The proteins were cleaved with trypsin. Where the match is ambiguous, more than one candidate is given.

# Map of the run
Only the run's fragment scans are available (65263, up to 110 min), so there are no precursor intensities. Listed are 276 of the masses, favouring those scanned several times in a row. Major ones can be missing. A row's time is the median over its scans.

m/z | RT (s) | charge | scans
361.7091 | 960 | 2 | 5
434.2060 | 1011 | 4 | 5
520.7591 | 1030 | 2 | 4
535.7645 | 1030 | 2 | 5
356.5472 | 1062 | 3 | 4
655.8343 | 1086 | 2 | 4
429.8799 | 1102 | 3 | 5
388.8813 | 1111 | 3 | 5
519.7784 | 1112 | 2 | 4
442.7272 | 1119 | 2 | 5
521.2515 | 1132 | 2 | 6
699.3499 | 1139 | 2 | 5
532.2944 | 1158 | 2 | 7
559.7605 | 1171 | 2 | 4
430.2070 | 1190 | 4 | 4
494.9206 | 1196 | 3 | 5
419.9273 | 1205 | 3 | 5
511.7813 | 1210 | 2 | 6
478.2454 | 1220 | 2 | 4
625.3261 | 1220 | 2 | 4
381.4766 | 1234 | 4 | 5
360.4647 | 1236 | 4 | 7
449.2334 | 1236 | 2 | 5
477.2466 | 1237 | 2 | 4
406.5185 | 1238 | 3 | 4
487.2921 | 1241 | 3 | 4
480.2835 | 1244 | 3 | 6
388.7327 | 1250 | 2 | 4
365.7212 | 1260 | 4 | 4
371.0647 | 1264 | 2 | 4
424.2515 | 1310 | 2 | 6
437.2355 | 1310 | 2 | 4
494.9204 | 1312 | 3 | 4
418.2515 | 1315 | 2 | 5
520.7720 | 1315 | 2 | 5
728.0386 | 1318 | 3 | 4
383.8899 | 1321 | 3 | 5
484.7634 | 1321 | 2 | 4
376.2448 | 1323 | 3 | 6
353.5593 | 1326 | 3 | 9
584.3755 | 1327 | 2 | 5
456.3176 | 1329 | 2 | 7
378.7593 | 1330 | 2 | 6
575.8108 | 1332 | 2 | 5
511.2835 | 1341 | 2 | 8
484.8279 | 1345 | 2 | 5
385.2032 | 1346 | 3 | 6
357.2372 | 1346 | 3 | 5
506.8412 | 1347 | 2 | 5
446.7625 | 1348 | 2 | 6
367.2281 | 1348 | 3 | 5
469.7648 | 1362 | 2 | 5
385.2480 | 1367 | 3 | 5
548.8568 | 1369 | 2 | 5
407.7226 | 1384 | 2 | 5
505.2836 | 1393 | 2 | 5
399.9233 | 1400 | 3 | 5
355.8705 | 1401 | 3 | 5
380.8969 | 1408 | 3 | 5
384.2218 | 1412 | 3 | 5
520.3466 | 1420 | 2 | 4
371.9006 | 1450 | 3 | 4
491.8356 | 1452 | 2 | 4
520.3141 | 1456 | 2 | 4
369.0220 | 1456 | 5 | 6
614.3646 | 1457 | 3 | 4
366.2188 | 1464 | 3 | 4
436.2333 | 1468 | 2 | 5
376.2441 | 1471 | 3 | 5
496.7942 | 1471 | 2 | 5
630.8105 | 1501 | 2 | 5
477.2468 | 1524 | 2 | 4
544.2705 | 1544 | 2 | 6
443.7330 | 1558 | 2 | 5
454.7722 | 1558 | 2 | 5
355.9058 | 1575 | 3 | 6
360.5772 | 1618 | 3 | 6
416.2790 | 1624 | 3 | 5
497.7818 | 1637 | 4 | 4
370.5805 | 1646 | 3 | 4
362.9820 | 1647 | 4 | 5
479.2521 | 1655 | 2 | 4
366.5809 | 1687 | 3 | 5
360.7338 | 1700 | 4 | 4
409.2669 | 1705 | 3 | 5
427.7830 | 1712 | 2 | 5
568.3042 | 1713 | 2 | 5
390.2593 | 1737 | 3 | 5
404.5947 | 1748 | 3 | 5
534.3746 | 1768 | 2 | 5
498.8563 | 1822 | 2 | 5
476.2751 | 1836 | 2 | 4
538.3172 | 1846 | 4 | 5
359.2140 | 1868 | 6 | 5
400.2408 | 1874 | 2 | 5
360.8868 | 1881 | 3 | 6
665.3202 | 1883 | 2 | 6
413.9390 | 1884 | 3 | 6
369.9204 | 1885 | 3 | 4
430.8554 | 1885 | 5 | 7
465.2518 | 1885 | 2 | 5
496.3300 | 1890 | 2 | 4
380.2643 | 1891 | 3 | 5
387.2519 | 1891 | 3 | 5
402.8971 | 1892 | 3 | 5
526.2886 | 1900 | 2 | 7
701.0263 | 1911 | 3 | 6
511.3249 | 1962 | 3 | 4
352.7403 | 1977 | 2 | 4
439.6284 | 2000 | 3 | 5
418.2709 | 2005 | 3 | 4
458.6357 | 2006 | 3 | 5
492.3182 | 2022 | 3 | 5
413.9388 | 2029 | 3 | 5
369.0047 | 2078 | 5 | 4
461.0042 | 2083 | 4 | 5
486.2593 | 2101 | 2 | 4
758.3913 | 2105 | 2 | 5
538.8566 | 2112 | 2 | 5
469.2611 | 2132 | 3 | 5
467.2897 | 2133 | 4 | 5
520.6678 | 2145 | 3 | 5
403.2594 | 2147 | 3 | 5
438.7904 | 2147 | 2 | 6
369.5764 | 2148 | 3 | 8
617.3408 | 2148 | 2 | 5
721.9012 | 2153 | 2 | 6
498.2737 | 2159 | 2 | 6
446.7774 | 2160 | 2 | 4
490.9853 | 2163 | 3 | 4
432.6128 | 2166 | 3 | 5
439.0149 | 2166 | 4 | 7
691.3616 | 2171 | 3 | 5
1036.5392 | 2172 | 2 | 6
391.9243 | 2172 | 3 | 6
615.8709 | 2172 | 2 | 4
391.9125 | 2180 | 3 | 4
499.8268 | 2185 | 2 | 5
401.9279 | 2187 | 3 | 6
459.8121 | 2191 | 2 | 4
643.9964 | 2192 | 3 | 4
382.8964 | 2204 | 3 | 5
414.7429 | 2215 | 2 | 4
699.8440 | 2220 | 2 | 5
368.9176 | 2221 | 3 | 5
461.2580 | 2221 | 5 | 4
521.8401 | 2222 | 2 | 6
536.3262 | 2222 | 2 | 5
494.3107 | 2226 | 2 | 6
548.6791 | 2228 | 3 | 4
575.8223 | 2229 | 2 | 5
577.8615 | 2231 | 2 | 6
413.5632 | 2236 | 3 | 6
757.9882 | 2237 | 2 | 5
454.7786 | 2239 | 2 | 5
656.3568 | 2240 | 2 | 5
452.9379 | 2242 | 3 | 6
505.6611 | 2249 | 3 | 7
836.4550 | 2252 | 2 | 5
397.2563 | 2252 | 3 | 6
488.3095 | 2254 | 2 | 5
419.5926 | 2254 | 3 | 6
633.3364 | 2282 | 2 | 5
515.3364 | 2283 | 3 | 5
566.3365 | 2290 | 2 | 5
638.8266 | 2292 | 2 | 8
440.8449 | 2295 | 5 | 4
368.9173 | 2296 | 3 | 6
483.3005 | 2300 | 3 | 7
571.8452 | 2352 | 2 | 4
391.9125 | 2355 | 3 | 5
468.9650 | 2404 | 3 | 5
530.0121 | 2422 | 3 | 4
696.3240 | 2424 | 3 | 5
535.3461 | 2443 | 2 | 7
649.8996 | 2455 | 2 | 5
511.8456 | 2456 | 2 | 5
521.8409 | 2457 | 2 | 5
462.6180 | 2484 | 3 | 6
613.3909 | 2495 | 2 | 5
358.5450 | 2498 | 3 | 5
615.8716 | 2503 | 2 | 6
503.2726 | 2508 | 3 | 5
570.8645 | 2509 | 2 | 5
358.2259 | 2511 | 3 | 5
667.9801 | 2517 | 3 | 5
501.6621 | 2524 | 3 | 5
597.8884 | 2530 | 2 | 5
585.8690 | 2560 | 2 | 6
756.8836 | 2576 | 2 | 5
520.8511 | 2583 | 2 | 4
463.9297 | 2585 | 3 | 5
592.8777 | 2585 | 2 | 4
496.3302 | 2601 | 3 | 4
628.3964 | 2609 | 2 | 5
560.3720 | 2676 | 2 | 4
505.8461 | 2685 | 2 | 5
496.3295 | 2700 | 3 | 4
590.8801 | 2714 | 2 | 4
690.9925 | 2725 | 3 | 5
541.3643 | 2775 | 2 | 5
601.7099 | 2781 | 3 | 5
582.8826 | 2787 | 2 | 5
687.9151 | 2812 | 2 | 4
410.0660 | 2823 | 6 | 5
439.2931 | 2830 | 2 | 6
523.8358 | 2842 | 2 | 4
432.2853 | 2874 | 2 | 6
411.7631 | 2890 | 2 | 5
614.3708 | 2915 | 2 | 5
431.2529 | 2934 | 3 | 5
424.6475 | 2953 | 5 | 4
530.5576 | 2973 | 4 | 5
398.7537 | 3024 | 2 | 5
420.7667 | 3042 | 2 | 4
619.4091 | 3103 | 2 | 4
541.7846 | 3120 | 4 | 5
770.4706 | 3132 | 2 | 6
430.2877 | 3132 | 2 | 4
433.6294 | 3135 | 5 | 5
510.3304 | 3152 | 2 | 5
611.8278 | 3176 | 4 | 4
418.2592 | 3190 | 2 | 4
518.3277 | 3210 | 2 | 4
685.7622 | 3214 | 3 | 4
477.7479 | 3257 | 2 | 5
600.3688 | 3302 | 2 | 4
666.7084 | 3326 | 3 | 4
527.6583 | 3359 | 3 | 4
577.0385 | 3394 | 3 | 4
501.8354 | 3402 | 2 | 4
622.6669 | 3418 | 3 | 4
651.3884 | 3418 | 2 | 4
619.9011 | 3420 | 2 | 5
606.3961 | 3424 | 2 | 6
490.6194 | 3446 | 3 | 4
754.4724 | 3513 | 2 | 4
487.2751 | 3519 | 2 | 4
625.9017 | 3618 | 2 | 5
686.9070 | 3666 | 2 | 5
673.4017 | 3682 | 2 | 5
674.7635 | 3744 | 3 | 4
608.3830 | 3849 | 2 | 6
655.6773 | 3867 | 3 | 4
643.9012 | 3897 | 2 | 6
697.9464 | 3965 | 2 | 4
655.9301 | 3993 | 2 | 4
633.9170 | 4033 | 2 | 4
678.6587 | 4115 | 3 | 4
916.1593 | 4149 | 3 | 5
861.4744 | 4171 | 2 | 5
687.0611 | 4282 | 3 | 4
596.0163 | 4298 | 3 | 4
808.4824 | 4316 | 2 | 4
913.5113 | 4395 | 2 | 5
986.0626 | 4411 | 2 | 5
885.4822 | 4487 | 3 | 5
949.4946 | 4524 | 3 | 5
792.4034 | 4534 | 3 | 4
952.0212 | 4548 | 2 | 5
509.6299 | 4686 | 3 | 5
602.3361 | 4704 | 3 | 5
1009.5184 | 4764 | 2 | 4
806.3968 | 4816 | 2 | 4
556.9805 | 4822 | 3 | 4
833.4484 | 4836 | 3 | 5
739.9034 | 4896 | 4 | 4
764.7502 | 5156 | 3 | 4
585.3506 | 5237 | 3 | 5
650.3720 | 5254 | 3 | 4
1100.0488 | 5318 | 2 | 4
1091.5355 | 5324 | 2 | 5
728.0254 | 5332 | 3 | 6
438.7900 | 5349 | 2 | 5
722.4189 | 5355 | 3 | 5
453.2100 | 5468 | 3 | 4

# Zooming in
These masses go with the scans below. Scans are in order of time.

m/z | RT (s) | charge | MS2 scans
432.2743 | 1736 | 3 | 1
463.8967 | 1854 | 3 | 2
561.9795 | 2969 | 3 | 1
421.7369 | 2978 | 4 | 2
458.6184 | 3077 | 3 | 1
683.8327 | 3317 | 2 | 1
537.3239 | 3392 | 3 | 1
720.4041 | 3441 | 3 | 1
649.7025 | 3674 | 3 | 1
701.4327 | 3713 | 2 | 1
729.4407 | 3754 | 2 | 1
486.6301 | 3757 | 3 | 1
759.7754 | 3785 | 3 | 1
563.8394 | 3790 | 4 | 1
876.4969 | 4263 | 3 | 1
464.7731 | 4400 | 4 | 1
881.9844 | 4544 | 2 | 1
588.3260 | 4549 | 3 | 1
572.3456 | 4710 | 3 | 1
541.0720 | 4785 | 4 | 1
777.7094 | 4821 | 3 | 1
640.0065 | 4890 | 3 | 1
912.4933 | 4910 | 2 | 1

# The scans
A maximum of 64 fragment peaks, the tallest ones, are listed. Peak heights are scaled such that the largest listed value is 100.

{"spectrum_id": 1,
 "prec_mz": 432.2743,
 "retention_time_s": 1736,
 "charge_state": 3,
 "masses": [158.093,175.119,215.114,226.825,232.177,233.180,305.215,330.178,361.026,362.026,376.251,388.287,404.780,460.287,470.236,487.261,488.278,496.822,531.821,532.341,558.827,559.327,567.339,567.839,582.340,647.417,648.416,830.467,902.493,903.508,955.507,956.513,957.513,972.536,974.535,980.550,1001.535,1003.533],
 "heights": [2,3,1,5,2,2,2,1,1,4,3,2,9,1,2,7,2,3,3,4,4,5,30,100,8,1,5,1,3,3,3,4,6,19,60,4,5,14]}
Top candidate: [+304.2071]-AK[+304.2071]PSAGR
Probability: 90%
Competing matches: nothing close
Explained peaks: 158.093 y1-NH3+, 175.119 y1+, 215.114 y2-NH3+, 305.215 tag ion, 376.251 b1+, 404.780 b2++, 460.287 y6++, 470.236 y5-NH3+, 487.261 y5+, 496.822 b4++, 532.341 b5++

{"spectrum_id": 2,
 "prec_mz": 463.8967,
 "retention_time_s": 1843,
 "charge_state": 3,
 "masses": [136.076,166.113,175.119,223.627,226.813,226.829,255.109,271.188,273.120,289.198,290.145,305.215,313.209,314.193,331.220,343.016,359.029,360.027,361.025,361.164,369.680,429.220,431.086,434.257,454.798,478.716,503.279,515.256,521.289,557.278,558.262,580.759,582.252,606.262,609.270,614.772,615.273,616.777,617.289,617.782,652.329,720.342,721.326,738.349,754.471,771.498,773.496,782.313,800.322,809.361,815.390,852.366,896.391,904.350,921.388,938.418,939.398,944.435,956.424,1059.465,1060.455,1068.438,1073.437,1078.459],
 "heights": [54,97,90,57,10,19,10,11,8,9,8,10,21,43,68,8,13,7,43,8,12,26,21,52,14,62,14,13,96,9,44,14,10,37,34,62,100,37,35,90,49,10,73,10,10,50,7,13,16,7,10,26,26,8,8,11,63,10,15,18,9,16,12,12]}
Top candidate: [+304.2071]-ESMYEDRR
Probability: 99%
Competing matches: nothing close
Explained peaks: 136.076 imm Y, 166.113 y2++, 175.119 y1+, 223.627 y3++, 305.215 tag ion, 313.209 y2-H2O+, 314.193 y2-NH3+, 331.220 y2+, 361.164 y5-NH3++, 369.680 y5++, 429.220 y3-NH3+, 434.257 b1+, 478.716 y7++, 503.279 b2-H2O+, 521.289 b2+, 557.278 y4-H2O+, 558.262 y4-NH3+, 652.329 b3+, 720.342 y5-H2O+, 721.326 y5-NH3+, 738.349 y5+, 815.390 b4+, 852.366 y6-NH3+, 938.418 y7-H2O+, 939.398 y7-NH3+, 944.435 b5+, 956.424 y7+, 1059.465 b6+

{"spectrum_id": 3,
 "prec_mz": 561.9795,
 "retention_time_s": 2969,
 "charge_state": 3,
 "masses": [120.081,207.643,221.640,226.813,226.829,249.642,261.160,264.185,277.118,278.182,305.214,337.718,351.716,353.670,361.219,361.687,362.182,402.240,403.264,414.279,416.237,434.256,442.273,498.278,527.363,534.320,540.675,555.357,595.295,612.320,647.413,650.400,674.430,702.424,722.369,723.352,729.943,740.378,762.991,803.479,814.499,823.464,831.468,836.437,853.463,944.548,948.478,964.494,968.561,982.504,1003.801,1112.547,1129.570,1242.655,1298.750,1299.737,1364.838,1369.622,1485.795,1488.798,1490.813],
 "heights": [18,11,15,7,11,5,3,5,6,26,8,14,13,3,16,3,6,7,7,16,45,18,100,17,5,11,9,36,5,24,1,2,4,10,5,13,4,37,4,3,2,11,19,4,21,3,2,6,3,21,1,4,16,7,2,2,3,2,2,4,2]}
Top candidate: [+304.2071]-HLFEIQNHSVR
Probability: 99%
Competing matches: nothing close
Explained peaks: 120.081 imm F, 221.640 b1++, 249.642 y4++, 261.160 internal LF, 277.118 internal FE, 278.182 b2++, 305.214 tag ion, 351.716 b3++, 361.219 y3+, 361.687 y6-H2O++, 362.182 y6-NH3++, 414.279 a1+, 416.237 b4++, 442.273 b1+, 498.278 y4+, 527.363 a2+, 555.357 b2+, 595.295 y5-NH3+, 612.320 y5+, 674.430 a3+, 702.424 b3+, 722.369 y6-H2O+, 723.352 y6-NH3+, 740.378 y6+, 831.468 b4+, 836.437 y7-NH3+, 853.463 y7+, 944.548 b5+, 964.494 y8-H2O+, 982.504 y8+, 1112.547 y9-NH3+, 1129.570 y9+, 1242.655 y10+

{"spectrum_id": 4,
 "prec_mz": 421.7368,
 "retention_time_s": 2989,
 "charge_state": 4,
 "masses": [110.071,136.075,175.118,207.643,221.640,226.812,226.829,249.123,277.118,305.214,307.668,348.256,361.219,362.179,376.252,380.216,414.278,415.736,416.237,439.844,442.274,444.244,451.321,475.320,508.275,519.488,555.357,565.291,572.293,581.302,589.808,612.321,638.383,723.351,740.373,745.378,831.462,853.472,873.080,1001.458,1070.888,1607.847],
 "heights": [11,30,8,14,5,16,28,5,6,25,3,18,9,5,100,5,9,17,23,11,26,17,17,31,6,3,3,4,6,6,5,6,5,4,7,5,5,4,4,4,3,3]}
The same neutral mass as scan 3, at another charge and at about the same time. The peaks in common include scan 3's b1+, b1++, b2+, b4+, b4++, y3+, y5+ and y6+.
Top candidate: [+304.2071]-HLFEIQNHSVR
Probability: 99%
Competing matches: nothing close
Explained peaks: 110.071 imm H, 175.118 y1+, 221.640 b1++, 305.214 tag ion, 361.219 y3+, 362.179 y6-NH3++, 414.278 a1+, 416.237 b4++, 442.274 b1+, 555.357 b2+, 565.291 y9++, 612.321 y5+, 723.351 y6-NH3+, 740.373 y6+, 831.462 b4+

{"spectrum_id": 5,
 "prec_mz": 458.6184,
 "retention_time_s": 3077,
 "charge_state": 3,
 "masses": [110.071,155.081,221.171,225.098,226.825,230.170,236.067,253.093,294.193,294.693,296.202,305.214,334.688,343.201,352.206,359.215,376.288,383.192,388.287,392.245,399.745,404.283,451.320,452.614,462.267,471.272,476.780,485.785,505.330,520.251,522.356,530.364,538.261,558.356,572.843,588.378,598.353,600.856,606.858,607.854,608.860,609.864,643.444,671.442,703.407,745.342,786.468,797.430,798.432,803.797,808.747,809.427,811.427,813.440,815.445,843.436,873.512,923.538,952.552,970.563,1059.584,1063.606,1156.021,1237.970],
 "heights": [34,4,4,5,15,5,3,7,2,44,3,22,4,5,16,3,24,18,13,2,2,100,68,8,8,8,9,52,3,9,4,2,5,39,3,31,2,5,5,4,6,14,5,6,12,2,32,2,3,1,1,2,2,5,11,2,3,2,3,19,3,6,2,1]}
Top candidate: [+304.2071]-VPGLDHK[+304.2071]
Probability: 99%
Competing matches: nothing close
Explained peaks: 110.071 imm H, 155.081 internal PG, 225.098 internal DH-CO, 253.093 internal DH, 294.693 y2++, 305.214 tag ion, 343.201 y3-H2O++, 352.206 y3++, 376.288 a1+, 383.192 internal PGLD, 399.745 y4-H2O++, 404.283 b1+, 451.320 y1+, 452.614 parent-H2O+++, 462.267 b6++, 476.780 y6-H2O++, 485.785 y6++, 520.251 internal PGLDH, 530.364 a3+, 558.356 b3+, 588.378 y2+, 643.444 a4+, 671.442 b4+, 703.407 y3+, 786.468 b5+, 873.512 y5+, 952.552 y6-H2O+, 970.563 y6+

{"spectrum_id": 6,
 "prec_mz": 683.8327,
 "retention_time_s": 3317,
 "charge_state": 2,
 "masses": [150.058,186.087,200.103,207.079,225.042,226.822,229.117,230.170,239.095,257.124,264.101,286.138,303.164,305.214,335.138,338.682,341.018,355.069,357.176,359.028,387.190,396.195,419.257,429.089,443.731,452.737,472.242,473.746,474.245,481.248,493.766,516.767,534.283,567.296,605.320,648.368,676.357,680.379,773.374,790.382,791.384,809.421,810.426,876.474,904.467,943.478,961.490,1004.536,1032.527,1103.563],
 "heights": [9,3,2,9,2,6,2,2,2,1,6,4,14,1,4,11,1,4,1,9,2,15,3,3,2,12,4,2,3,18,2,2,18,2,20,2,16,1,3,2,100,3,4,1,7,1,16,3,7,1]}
Top candidate: [+304.2071]-NDAADLGAAGGM
Probability: 99%
Competing matches: nothing close
Explained peaks: 150.058 y1+, 186.087 internal AGG, 200.103 internal GAA, 207.079 y2+, 229.117 internal DL, 257.124 internal GAAG, 264.101 y3+, 286.138 internal DLG, 305.214 tag ion, 335.138 y4+, 357.176 internal ADLG, 419.257 b1+, 534.283 b2+, 605.320 b3+, 676.357 b4+, 773.374 b5-H2O+, 791.384 b5+, 876.474 a6+, 904.467 b6+, 943.478 b7-H2O+, 961.490 b7+, 1004.536 a8+, 1032.527 b8+, 1103.563 b9+

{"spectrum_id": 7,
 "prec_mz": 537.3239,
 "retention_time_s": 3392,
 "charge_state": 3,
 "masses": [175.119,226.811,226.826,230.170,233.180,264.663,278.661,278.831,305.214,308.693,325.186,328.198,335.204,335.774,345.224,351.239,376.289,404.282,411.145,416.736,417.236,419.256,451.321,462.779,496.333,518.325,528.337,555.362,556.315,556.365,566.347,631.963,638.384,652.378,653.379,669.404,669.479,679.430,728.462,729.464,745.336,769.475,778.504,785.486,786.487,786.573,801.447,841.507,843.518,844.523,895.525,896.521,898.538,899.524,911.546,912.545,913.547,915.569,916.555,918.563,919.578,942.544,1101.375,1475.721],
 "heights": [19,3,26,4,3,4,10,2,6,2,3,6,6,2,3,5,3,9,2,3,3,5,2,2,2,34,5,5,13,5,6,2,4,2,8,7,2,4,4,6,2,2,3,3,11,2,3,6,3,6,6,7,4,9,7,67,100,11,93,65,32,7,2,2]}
Top candidate: [+304.2071]-NHLYVIDK[+304.2071]
Probability: 90%
Competing matches: nothing close
Explained peaks: 278.661 b2++, 305.214 tag ion, 335.204 b3++, 416.736 b4++, 419.256 b1+, 451.321 y1+, 462.779 y5-NH3++, 556.315 b2+, 566.347 y2+, 652.378 b3-NH3+, 669.404 b3+, 679.430 y3+, 778.504 y4+
Further peaks fit a co-eluting peptide: [+304.2071]-VNPIGLR, 2+, precursor 536.84. Ions: 175.119 y1+, 345.224 y3+, 518.325 b2+, 555.362 y5+, 728.462 b4+, 785.486 b5+

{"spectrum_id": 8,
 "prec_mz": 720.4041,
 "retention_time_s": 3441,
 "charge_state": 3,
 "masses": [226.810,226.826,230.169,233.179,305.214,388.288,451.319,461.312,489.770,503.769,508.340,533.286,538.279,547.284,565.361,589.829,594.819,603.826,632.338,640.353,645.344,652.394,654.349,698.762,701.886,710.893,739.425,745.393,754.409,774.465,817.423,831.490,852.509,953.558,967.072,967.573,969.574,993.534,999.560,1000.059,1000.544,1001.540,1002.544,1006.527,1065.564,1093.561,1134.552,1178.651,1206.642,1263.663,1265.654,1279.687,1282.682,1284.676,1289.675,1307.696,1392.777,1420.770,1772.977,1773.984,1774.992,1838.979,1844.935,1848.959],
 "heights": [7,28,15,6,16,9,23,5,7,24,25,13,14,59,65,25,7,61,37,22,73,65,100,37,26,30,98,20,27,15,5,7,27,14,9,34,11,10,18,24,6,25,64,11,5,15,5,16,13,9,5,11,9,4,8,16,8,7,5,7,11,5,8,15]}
Top candidate: [+304.2071]-RSPMTESLTLSSGGK[+304.2071]
Probability: 99%
Competing matches: nothing close
Explained peaks: 305.214 tag ion, 451.319 y1+, 461.312 b1+, 503.769 b6++, 508.340 y2+, 538.279 b7-H2O++, 547.284 b7++, 565.361 y3+, 594.819 b8-H2O++, 603.826 b8++, 645.344 b9-H2O++, 652.394 y4+, 654.349 b9++, 701.886 b10-H2O++, 710.893 b10++, 739.425 y5+, 754.409 b11++, 817.423 b13-H2O++, 852.509 y6+, 953.558 y7+, 1006.527 b6+, 1065.564 a7+, 1093.561 b7+, 1178.651 a8+, 1206.642 b8+, 1289.675 b9-H2O+, 1307.696 b9+, 1392.777 a10+, 1420.770 b10+

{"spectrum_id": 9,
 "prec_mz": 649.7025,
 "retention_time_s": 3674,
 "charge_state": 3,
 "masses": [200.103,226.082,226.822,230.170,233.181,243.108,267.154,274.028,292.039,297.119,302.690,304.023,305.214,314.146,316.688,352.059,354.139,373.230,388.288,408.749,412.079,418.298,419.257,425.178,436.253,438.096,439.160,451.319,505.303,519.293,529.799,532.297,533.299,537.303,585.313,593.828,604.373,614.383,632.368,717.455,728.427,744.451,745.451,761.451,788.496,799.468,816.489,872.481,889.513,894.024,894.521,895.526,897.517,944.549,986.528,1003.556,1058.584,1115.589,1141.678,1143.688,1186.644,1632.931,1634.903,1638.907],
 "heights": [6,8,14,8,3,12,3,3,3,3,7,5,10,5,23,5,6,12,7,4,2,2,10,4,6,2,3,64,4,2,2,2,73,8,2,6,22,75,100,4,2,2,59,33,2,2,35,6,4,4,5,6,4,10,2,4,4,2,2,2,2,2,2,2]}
Top candidate: [+304.2071]-NNVIAQNQFYK[+304.2071]
Probability: 99%
Competing matches: nothing close
Explained peaks: 200.103 internal AQ, 243.108 internal QN, 305.214 tag ion, 314.146 internal AQN, 419.257 b1+, 451.319 y1+, 505.303 a2+, 533.299 b2+, 604.373 a3+, 614.383 y2+, 632.368 b3+, 717.455 a4+, 728.427 b4-NH3+, 745.451 b4+, 761.451 y3+, 788.496 a5+, 799.468 b5-NH3+, 816.489 b5+, 872.481 y4-NH3+, 889.513 y4+, 944.549 b6+, 986.528 y5-NH3+, 1003.556 y5+, 1058.584 b7+, 1186.644 b8+

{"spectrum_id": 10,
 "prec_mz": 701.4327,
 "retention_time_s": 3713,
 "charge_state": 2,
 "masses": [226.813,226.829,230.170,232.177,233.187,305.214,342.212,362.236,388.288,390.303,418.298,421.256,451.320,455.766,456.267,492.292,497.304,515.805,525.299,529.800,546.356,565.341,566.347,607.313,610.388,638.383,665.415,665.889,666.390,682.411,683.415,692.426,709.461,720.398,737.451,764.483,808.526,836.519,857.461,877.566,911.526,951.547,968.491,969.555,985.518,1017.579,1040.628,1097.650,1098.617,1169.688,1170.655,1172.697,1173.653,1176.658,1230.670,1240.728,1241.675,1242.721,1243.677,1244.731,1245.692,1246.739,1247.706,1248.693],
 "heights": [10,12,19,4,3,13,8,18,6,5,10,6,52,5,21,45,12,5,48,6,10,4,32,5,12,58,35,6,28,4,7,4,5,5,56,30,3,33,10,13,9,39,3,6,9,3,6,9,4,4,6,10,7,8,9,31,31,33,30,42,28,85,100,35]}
Top candidate: [+304.2071]-GYIVVDK[+304.2071]
Probability: 99%
Competing matches: nothing close
Explained peaks: 305.214 tag ion, 362.236 b1+, 451.320 y1+, 497.304 a2+, 525.299 b2+, 566.347 y2+, 610.388 a3+, 638.383 b3+, 665.415 y3+, 692.426 parent-H2O++, 709.461 a4+, 737.451 b4+, 764.483 y4+, 808.526 a5+, 836.519 b5+, 877.566 y5+, 951.547 b6+, 1040.628 y6+
Further peaks fit a co-eluting peptide: [+304.2071]-LQHIDFVRA, 2+, precursor 701.91. Ions: 492.292 y4+, 546.356 b2+, 683.415 b3+, 857.461 y7+, 911.526 b5+, 985.518 y8+

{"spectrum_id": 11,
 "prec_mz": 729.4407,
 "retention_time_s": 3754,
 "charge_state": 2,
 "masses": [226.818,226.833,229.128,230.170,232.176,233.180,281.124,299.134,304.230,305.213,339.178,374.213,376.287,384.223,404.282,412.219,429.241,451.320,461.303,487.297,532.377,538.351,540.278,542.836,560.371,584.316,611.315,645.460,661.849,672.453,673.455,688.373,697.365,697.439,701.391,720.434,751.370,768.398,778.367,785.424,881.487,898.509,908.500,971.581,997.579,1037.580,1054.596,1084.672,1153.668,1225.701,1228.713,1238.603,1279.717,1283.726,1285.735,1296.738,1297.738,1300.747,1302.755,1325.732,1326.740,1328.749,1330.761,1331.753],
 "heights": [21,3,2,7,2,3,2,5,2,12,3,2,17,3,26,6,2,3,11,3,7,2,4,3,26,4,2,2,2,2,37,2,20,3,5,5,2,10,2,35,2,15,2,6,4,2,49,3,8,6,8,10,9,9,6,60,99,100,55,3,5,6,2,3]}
Top candidate: [+304.2071]-VGVLPSNLQAR
Probability: 99%
Competing matches: nothing close
Explained peaks: 229.128 y2-NH3+, 281.124 internal PSN-H2O, 299.134 internal PSN, 305.213 tag ion, 374.213 y3+, 376.287 a1+, 404.282 b1+, 412.219 internal LPSN, 461.303 b2+, 487.297 y4+, 532.377 a3+, 540.278 internal PSNLQ, 560.371 b3+, 584.316 y5-NH3+, 611.315 internal PSNLQA, 645.460 a4+, 673.455 b4+, 688.373 y6+, 720.434 parent-H2O++, 768.398 y7-NH3+, 785.424 y7+, 881.487 y8-NH3+, 898.509 y8+, 971.581 b7+, 997.579 y9+, 1037.580 y10-NH3+, 1054.596 y10+, 1084.672 b8+

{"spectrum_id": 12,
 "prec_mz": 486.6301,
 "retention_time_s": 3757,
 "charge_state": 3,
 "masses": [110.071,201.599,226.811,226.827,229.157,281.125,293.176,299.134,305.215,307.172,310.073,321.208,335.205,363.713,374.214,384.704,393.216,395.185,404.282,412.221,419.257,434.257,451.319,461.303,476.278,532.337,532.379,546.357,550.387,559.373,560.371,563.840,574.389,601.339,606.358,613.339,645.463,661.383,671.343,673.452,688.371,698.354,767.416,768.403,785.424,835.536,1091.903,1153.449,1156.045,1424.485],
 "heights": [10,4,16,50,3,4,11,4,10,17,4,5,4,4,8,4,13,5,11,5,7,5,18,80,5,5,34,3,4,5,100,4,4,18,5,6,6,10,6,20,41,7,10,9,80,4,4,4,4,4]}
Same neutral mass as scan 11, in a different charge state and at about the same time. The peaks in common include that scan's b1+, b2+, b3+, b4+, y3+, y6+ and y7+.
Top candidate: [+304.2071]-VGVLPSNLQAR
Probability: 99%
Competing matches: nothing close
Explained peaks: 281.125 internal PSN-H2O, 299.134 internal PSN, 305.215 tag ion, 374.214 y3+, 384.704 y7-NH3++, 393.216 y7++, 404.282 b1+, 412.221 internal LPSN, 461.303 b2+, 532.379 a3+, 560.371 b3+, 601.339 y5+, 645.463 a4+, 671.343 y6-NH3+, 673.452 b4+, 688.371 y6+, 767.416 y7-H2O+, 768.403 y7-NH3+, 785.424 y7+

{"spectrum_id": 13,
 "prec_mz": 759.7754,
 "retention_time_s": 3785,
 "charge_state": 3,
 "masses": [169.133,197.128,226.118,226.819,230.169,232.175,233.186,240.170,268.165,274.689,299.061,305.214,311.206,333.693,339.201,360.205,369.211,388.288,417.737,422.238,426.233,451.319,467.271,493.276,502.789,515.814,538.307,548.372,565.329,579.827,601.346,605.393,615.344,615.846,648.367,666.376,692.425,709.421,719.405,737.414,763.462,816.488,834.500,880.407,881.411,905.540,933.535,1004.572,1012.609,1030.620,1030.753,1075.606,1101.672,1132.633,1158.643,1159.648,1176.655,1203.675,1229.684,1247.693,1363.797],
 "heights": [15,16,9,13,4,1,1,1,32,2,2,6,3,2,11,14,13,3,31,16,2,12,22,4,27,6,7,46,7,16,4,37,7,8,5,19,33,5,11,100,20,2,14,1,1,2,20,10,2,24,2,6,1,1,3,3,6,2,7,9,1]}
Top candidate: [+304.2071]-PYTAPVAATAPVAASGPK[+304.2071]
Probability: 99%
Competing matches: nothing close
Explained peaks: 169.133 internal PV-CO, 197.128 internal PV, 268.165 internal APV, 274.689 y2++, 305.214 tag ion, 339.201 internal APVA, 369.211 internal TAPV, 426.233 internal PVAAS, 451.319 y1+, 515.814 y8++, 548.372 y2+, 565.329 b2+, 605.393 y3+, 648.367 b3-H2O+, 666.376 b3+, 692.425 y4+, 709.421 a4+, 719.405 b4-H2O+, 737.414 b4+, 763.462 y5+, 816.488 y6-H2O+, 834.500 y6+, 905.540 a6+, 933.535 b6+, 1004.572 b7+, 1012.609 y8-H2O+, 1030.620 y8+, 1075.606 b8+, 1158.643 b9-H2O+, 1159.648 b9-H2O+ 13C, 1176.655 b9+, 1229.684 b10-H2O+, 1247.693 b10+

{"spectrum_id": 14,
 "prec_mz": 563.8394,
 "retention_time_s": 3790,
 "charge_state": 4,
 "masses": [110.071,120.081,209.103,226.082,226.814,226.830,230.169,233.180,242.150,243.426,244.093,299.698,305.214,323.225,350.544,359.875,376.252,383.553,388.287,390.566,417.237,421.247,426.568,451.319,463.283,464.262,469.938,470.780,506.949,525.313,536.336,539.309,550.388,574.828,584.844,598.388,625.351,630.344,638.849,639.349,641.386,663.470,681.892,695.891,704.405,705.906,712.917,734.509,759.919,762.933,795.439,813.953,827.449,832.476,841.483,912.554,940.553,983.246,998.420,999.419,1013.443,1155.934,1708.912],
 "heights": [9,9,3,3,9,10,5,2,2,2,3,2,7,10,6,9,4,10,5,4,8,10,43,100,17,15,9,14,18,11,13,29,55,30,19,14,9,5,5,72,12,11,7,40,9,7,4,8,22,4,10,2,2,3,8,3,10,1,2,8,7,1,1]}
Top candidate: [+304.2071]-GIHTQVHAELQALVK[+304.2071]
Probability: 99%
Competing matches: nothing close
Explained peaks: 110.071 imm H, 209.103 internal HA, 242.150 internal LQ, 305.214 tag ion, 359.875 b7+++, 383.553 b8+++, 421.247 b5++, 426.568 b9+++, 451.319 y1+, 464.262 b10+++, 470.780 b6++, 506.949 b11+++, 539.309 b7++, 550.388 y2+, 574.828 b8++, 630.344 b9-H2O++, 639.349 b9++, 663.470 y3+, 695.891 b10++, 734.509 y4+, 759.919 b11++, 795.439 b12++, 841.483 b5+, 912.554 a6+, 940.553 b6+

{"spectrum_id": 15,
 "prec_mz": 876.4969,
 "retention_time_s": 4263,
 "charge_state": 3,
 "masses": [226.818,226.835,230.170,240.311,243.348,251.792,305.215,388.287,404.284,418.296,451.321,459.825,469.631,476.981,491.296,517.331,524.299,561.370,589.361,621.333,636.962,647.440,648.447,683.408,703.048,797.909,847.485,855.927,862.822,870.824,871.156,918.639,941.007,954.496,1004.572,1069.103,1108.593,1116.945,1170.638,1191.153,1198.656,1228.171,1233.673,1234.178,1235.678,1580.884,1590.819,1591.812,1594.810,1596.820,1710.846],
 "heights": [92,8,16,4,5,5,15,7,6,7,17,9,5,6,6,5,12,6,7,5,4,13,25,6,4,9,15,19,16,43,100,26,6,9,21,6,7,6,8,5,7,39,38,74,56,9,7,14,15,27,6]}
Top candidate: [+304.2071]-WEGITRPYSAEDVVK[+304.2071]LR
Probability: 90%
Competing matches: nothing close
Explained peaks: 305.215 tag ion, 459.825 y5++, 491.296 b1+, 517.331 y6++, 524.299 b6++, 797.909 b11++, 870.824 parent-NH3+++, 871.156 parent-NH3+++ 13C, 918.639 y5+, 954.496 b14++, 1004.572 y15++, 1069.103 y16++, 1170.638 b15++, 1580.884 y11+, 1594.810 b11+

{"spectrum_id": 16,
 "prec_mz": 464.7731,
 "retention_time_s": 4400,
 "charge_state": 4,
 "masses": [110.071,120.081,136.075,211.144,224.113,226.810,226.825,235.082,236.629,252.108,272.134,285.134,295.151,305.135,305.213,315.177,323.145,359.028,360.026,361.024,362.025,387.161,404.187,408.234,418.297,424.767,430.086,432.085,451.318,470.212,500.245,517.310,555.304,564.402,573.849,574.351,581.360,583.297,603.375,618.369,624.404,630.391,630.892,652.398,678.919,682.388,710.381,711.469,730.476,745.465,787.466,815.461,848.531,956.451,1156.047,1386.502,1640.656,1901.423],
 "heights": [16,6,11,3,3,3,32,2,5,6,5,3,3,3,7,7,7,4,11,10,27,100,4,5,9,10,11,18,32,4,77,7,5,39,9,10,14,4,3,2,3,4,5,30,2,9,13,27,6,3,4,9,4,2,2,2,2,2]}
Top candidate: RDDIPLLANHFLK[+304.2071]
Probability: 99%
Competing matches: nothing close
Explained peaks: 110.071 imm H, 120.081 imm F, 211.144 internal IP, 224.113 internal NH-CO, 252.108 internal NH, 272.134 b2+, 285.134 internal HF, 305.213 tag ion, 323.145 internal ANH, 387.161 b3+, 424.767 y4++, 451.318 y1+, 470.212 internal ANHF, 500.245 b4+, 517.310 y6++, 564.402 y2+, 573.849 y7++, 574.351 y7++ 13C, 630.391 y8++, 630.892 y8++ 13C, 678.919 y9++, 682.388 a6+, 710.381 b6+, 711.469 y3+, 848.531 y4+

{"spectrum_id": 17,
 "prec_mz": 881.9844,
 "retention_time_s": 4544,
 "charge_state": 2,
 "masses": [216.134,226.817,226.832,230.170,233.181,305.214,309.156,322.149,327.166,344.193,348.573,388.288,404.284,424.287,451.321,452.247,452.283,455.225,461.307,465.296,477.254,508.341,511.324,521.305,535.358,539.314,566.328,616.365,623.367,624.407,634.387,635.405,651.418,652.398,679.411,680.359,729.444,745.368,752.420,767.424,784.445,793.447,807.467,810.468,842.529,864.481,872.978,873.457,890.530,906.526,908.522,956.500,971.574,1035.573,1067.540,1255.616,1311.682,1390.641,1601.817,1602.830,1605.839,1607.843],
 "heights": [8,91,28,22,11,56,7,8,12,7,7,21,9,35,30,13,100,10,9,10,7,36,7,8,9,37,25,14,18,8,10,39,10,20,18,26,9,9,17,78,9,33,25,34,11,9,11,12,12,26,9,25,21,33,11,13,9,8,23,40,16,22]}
Top candidate: [+304.2071]-FNLQGFEDGK[+304.2071]
Probability: 99%
Competing matches: nothing close
Explained peaks: 305.214 tag ion, 424.287 a1+, 451.321 y1+, 452.283 b1+, 508.341 y2+, 566.328 b2+, 623.367 y3+, 651.418 a3+, 679.411 b3+, 752.420 y4+, 807.467 b4+, 864.481 b5+, 872.978 parent-H2O++, 956.500 y6+, 1067.540 y7-NH3+, 1255.616 b8+, 1311.682 y9+

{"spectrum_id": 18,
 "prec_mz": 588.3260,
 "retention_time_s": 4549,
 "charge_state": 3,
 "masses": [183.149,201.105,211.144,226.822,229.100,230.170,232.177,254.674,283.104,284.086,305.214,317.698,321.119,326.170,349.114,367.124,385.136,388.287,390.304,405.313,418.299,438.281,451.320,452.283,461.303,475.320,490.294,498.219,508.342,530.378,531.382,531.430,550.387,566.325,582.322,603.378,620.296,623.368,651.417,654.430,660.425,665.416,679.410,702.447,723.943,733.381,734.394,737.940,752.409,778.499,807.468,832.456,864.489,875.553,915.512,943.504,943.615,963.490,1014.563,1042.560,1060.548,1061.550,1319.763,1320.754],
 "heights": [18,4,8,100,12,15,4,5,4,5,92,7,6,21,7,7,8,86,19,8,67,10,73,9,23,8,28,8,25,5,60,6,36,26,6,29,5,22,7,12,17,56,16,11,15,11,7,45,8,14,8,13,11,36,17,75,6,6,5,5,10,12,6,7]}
The same neutral mass as scan 17, at another charge and at about the same time. Shared peaks include scan 17's b2+, b3+, b4+, b5+, y1+, y2+, y3+ and y4+.
Top candidate: [+304.2071]-FNLQGFEDGK[+304.2071]
Probability: 99%
Competing matches: nothing close
Explained peaks: 254.674 y2++, 305.214 tag ion, 451.320 y1+, 452.283 b1+, 508.342 y2+, 566.325 b2+, 582.322 parent-H2O+++, 623.368 y3+, 651.417 a3+, 679.410 b3+, 734.394 y4-H2O+, 752.409 y4+, 807.468 b4+, 864.489 b5+

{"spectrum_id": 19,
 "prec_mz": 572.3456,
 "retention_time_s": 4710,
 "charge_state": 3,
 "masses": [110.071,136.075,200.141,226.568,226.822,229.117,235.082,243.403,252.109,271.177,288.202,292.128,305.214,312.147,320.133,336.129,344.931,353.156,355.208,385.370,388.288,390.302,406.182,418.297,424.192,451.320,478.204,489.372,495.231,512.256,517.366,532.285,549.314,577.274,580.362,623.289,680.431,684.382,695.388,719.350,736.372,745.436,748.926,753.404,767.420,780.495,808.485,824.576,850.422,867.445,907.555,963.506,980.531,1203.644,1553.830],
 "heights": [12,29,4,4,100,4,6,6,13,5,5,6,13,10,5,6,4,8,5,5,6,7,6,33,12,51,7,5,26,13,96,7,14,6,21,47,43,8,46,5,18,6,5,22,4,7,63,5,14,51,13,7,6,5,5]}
Top candidate: [+304.2071]-LVYQVIDEK[+304.2071]
Probability: 99%
Competing matches: nothing close
Explained peaks: 136.075 imm Y, 229.117 internal ID, 292.128 internal YQ, 305.214 tag ion, 390.302 a1+, 418.297 b1+, 451.320 y1+, 489.372 a2+, 517.366 b2+, 580.362 y2+, 680.431 b3+, 695.388 y3+, 780.495 a4+, 808.485 b4+, 907.555 b5+

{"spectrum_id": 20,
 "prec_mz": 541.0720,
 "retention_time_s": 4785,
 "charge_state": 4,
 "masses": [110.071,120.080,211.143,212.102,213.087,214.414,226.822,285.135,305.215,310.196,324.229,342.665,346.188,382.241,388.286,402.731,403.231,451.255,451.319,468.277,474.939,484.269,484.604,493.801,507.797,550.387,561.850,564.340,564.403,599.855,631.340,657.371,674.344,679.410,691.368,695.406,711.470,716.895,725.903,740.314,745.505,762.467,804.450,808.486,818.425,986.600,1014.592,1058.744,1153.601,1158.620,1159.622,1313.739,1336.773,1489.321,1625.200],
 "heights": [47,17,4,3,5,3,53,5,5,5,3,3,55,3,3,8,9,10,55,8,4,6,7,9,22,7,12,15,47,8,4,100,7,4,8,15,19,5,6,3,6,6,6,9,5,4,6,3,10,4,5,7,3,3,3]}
Compared with scan 16, the neutral mass is about 305.20 Da heavier. The peaks in common include that scan's y1+, y2+ and y3+.
Top candidate: [+304.2071]-RDDIPLLAN[+0.9840]HFLK[+304.2071]
Probability: 99%
Competing matches: nothing close
Explained peaks: 110.071 imm H, 120.080 imm F, 211.143 internal IP, 285.135 internal HF, 305.215 tag ion, 324.229 internal IPL, 346.188 b3++, 402.731 b4++, 451.255 b5++, 451.319 y1+, 484.269 b10+++, 484.604 b10+++ 13C, 507.797 b6++, 564.340 b7++, 564.403 y2+, 599.855 b8++, 657.371 b9++, 674.344 b3-NH3+, 679.410 y9++, 691.368 b3+, 711.470 y3+, 716.895 b10-H2O++, 725.903 b10++, 804.450 b4+, 986.600 a6+, 1014.592 b6+, 1313.739 b9+

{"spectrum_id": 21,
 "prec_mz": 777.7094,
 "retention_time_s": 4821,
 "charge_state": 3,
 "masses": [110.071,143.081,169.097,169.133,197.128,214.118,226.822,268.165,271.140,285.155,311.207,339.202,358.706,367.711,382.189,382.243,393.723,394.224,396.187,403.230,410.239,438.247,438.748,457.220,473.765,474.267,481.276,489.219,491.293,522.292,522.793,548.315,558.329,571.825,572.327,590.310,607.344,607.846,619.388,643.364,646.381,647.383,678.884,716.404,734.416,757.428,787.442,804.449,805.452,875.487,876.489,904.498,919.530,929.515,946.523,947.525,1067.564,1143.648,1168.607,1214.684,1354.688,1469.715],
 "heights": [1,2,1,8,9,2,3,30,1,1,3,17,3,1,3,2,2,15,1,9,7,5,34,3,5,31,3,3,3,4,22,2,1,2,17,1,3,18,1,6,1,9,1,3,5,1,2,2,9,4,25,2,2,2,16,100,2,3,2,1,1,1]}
Top candidate: [+304.2071]-DM[+15.9949]SHADWTYFNQLLNR
Probability: 90%
Competing matches: nothing close
Explained peaks: 110.071 imm H, 396.187 b4++, 489.219 b6++, 590.310 b3-CH4SO+, 757.428 y6+, 904.498 y7+, 1067.564 y8+, 1168.607 y9+, 1354.688 y10+, 1469.715 y11+

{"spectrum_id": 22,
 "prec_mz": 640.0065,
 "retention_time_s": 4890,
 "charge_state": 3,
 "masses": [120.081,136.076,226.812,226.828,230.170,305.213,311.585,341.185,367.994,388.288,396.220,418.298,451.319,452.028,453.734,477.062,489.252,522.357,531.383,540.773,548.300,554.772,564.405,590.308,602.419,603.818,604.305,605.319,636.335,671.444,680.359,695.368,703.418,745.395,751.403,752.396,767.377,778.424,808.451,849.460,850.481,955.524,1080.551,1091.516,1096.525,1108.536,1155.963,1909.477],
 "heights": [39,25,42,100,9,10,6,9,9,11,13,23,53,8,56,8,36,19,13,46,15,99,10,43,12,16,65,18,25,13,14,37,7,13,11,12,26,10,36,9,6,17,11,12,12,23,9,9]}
Top candidate: no confident match

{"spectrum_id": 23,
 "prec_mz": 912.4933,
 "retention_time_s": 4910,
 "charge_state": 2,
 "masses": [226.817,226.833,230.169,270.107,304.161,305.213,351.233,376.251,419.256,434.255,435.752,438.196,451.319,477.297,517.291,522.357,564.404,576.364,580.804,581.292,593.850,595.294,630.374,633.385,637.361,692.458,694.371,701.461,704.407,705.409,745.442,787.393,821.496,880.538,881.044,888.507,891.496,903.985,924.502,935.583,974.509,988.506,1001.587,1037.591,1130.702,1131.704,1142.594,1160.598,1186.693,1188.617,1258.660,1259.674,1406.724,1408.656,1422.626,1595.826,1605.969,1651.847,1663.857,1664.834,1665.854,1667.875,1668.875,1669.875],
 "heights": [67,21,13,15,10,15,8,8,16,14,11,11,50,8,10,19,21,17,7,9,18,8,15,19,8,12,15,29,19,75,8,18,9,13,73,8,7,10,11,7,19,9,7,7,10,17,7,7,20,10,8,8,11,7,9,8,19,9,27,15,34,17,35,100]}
Top candidate: [+304.2071]-NFASLSLPGLSEER
Probability: 90%
Competing matches: nothing close
Explained peaks: 304.161 y2+, 305.213 tag ion, 419.256 b1+, 637.361 b3+, 787.393 y7+, 903.985 parent-NH3++, 924.502 b6+, 1037.591 b7+, 1258.660 y12+, 1259.674 y12+ 13C
Further peaks fit a co-eluting peptide: [+304.2071]-ATVEPGDVSFMNPGTMVHLK[+304.2071], 3+, precursor 913.49. Ions: 451.319 y1+, 477.297 b2+, 564.404 y2+, 576.364 b3+, 701.461 y3+, 705.409 b4+, 974.509 b7+, 1186.693 y8+

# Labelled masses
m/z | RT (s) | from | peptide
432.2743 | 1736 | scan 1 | [+304.2071]-AK[+304.2071]PSAGR
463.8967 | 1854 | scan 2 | [+304.2071]-ESMYEDRR
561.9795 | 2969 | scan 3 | [+304.2071]-HLFEIQNHSVR
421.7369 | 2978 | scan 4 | [+304.2071]-HLFEIQNHSVR
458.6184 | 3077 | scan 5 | [+304.2071]-VPGLDHK[+304.2071]
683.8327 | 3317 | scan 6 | [+304.2071]-NDAADLGAAGGM
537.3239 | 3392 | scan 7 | [+304.2071]-NHLYVIDK[+304.2071]
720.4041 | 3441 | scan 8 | [+304.2071]-RSPMTESLTLSSGGK[+304.2071]
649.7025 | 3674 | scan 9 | [+304.2071]-NNVIAQNQFYK[+304.2071]
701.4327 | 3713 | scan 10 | [+304.2071]-GYIVVDK[+304.2071]
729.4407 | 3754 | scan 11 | [+304.2071]-VGVLPSNLQAR
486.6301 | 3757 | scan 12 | [+304.2071]-VGVLPSNLQAR
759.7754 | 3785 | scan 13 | [+304.2071]-PYTAPVAATAPVAASGPK[+304.2071]
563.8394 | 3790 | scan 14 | [+304.2071]-GIHTQVHAELQALVK[+304.2071]
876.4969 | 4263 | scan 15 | [+304.2071]-WEGITRPYSAEDVVK[+304.2071]LR
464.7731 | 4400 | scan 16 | RDDIPLLANHFLK[+304.2071]
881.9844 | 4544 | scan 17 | [+304.2071]-FNLQGFEDGK[+304.2071]
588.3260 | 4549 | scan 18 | [+304.2071]-FNLQGFEDGK[+304.2071]
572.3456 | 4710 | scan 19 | [+304.2071]-LVYQVIDEK[+304.2071]
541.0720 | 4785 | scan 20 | [+304.2071]-RDDIPLLAN[+0.9840]HFLK[+304.2071]
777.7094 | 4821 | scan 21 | [+304.2071]-DM[+15.9949]SHADWTYFNQLLNR
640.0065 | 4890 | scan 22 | unassigned
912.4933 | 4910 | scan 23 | [+304.2071]-NFASLSLPGLSEER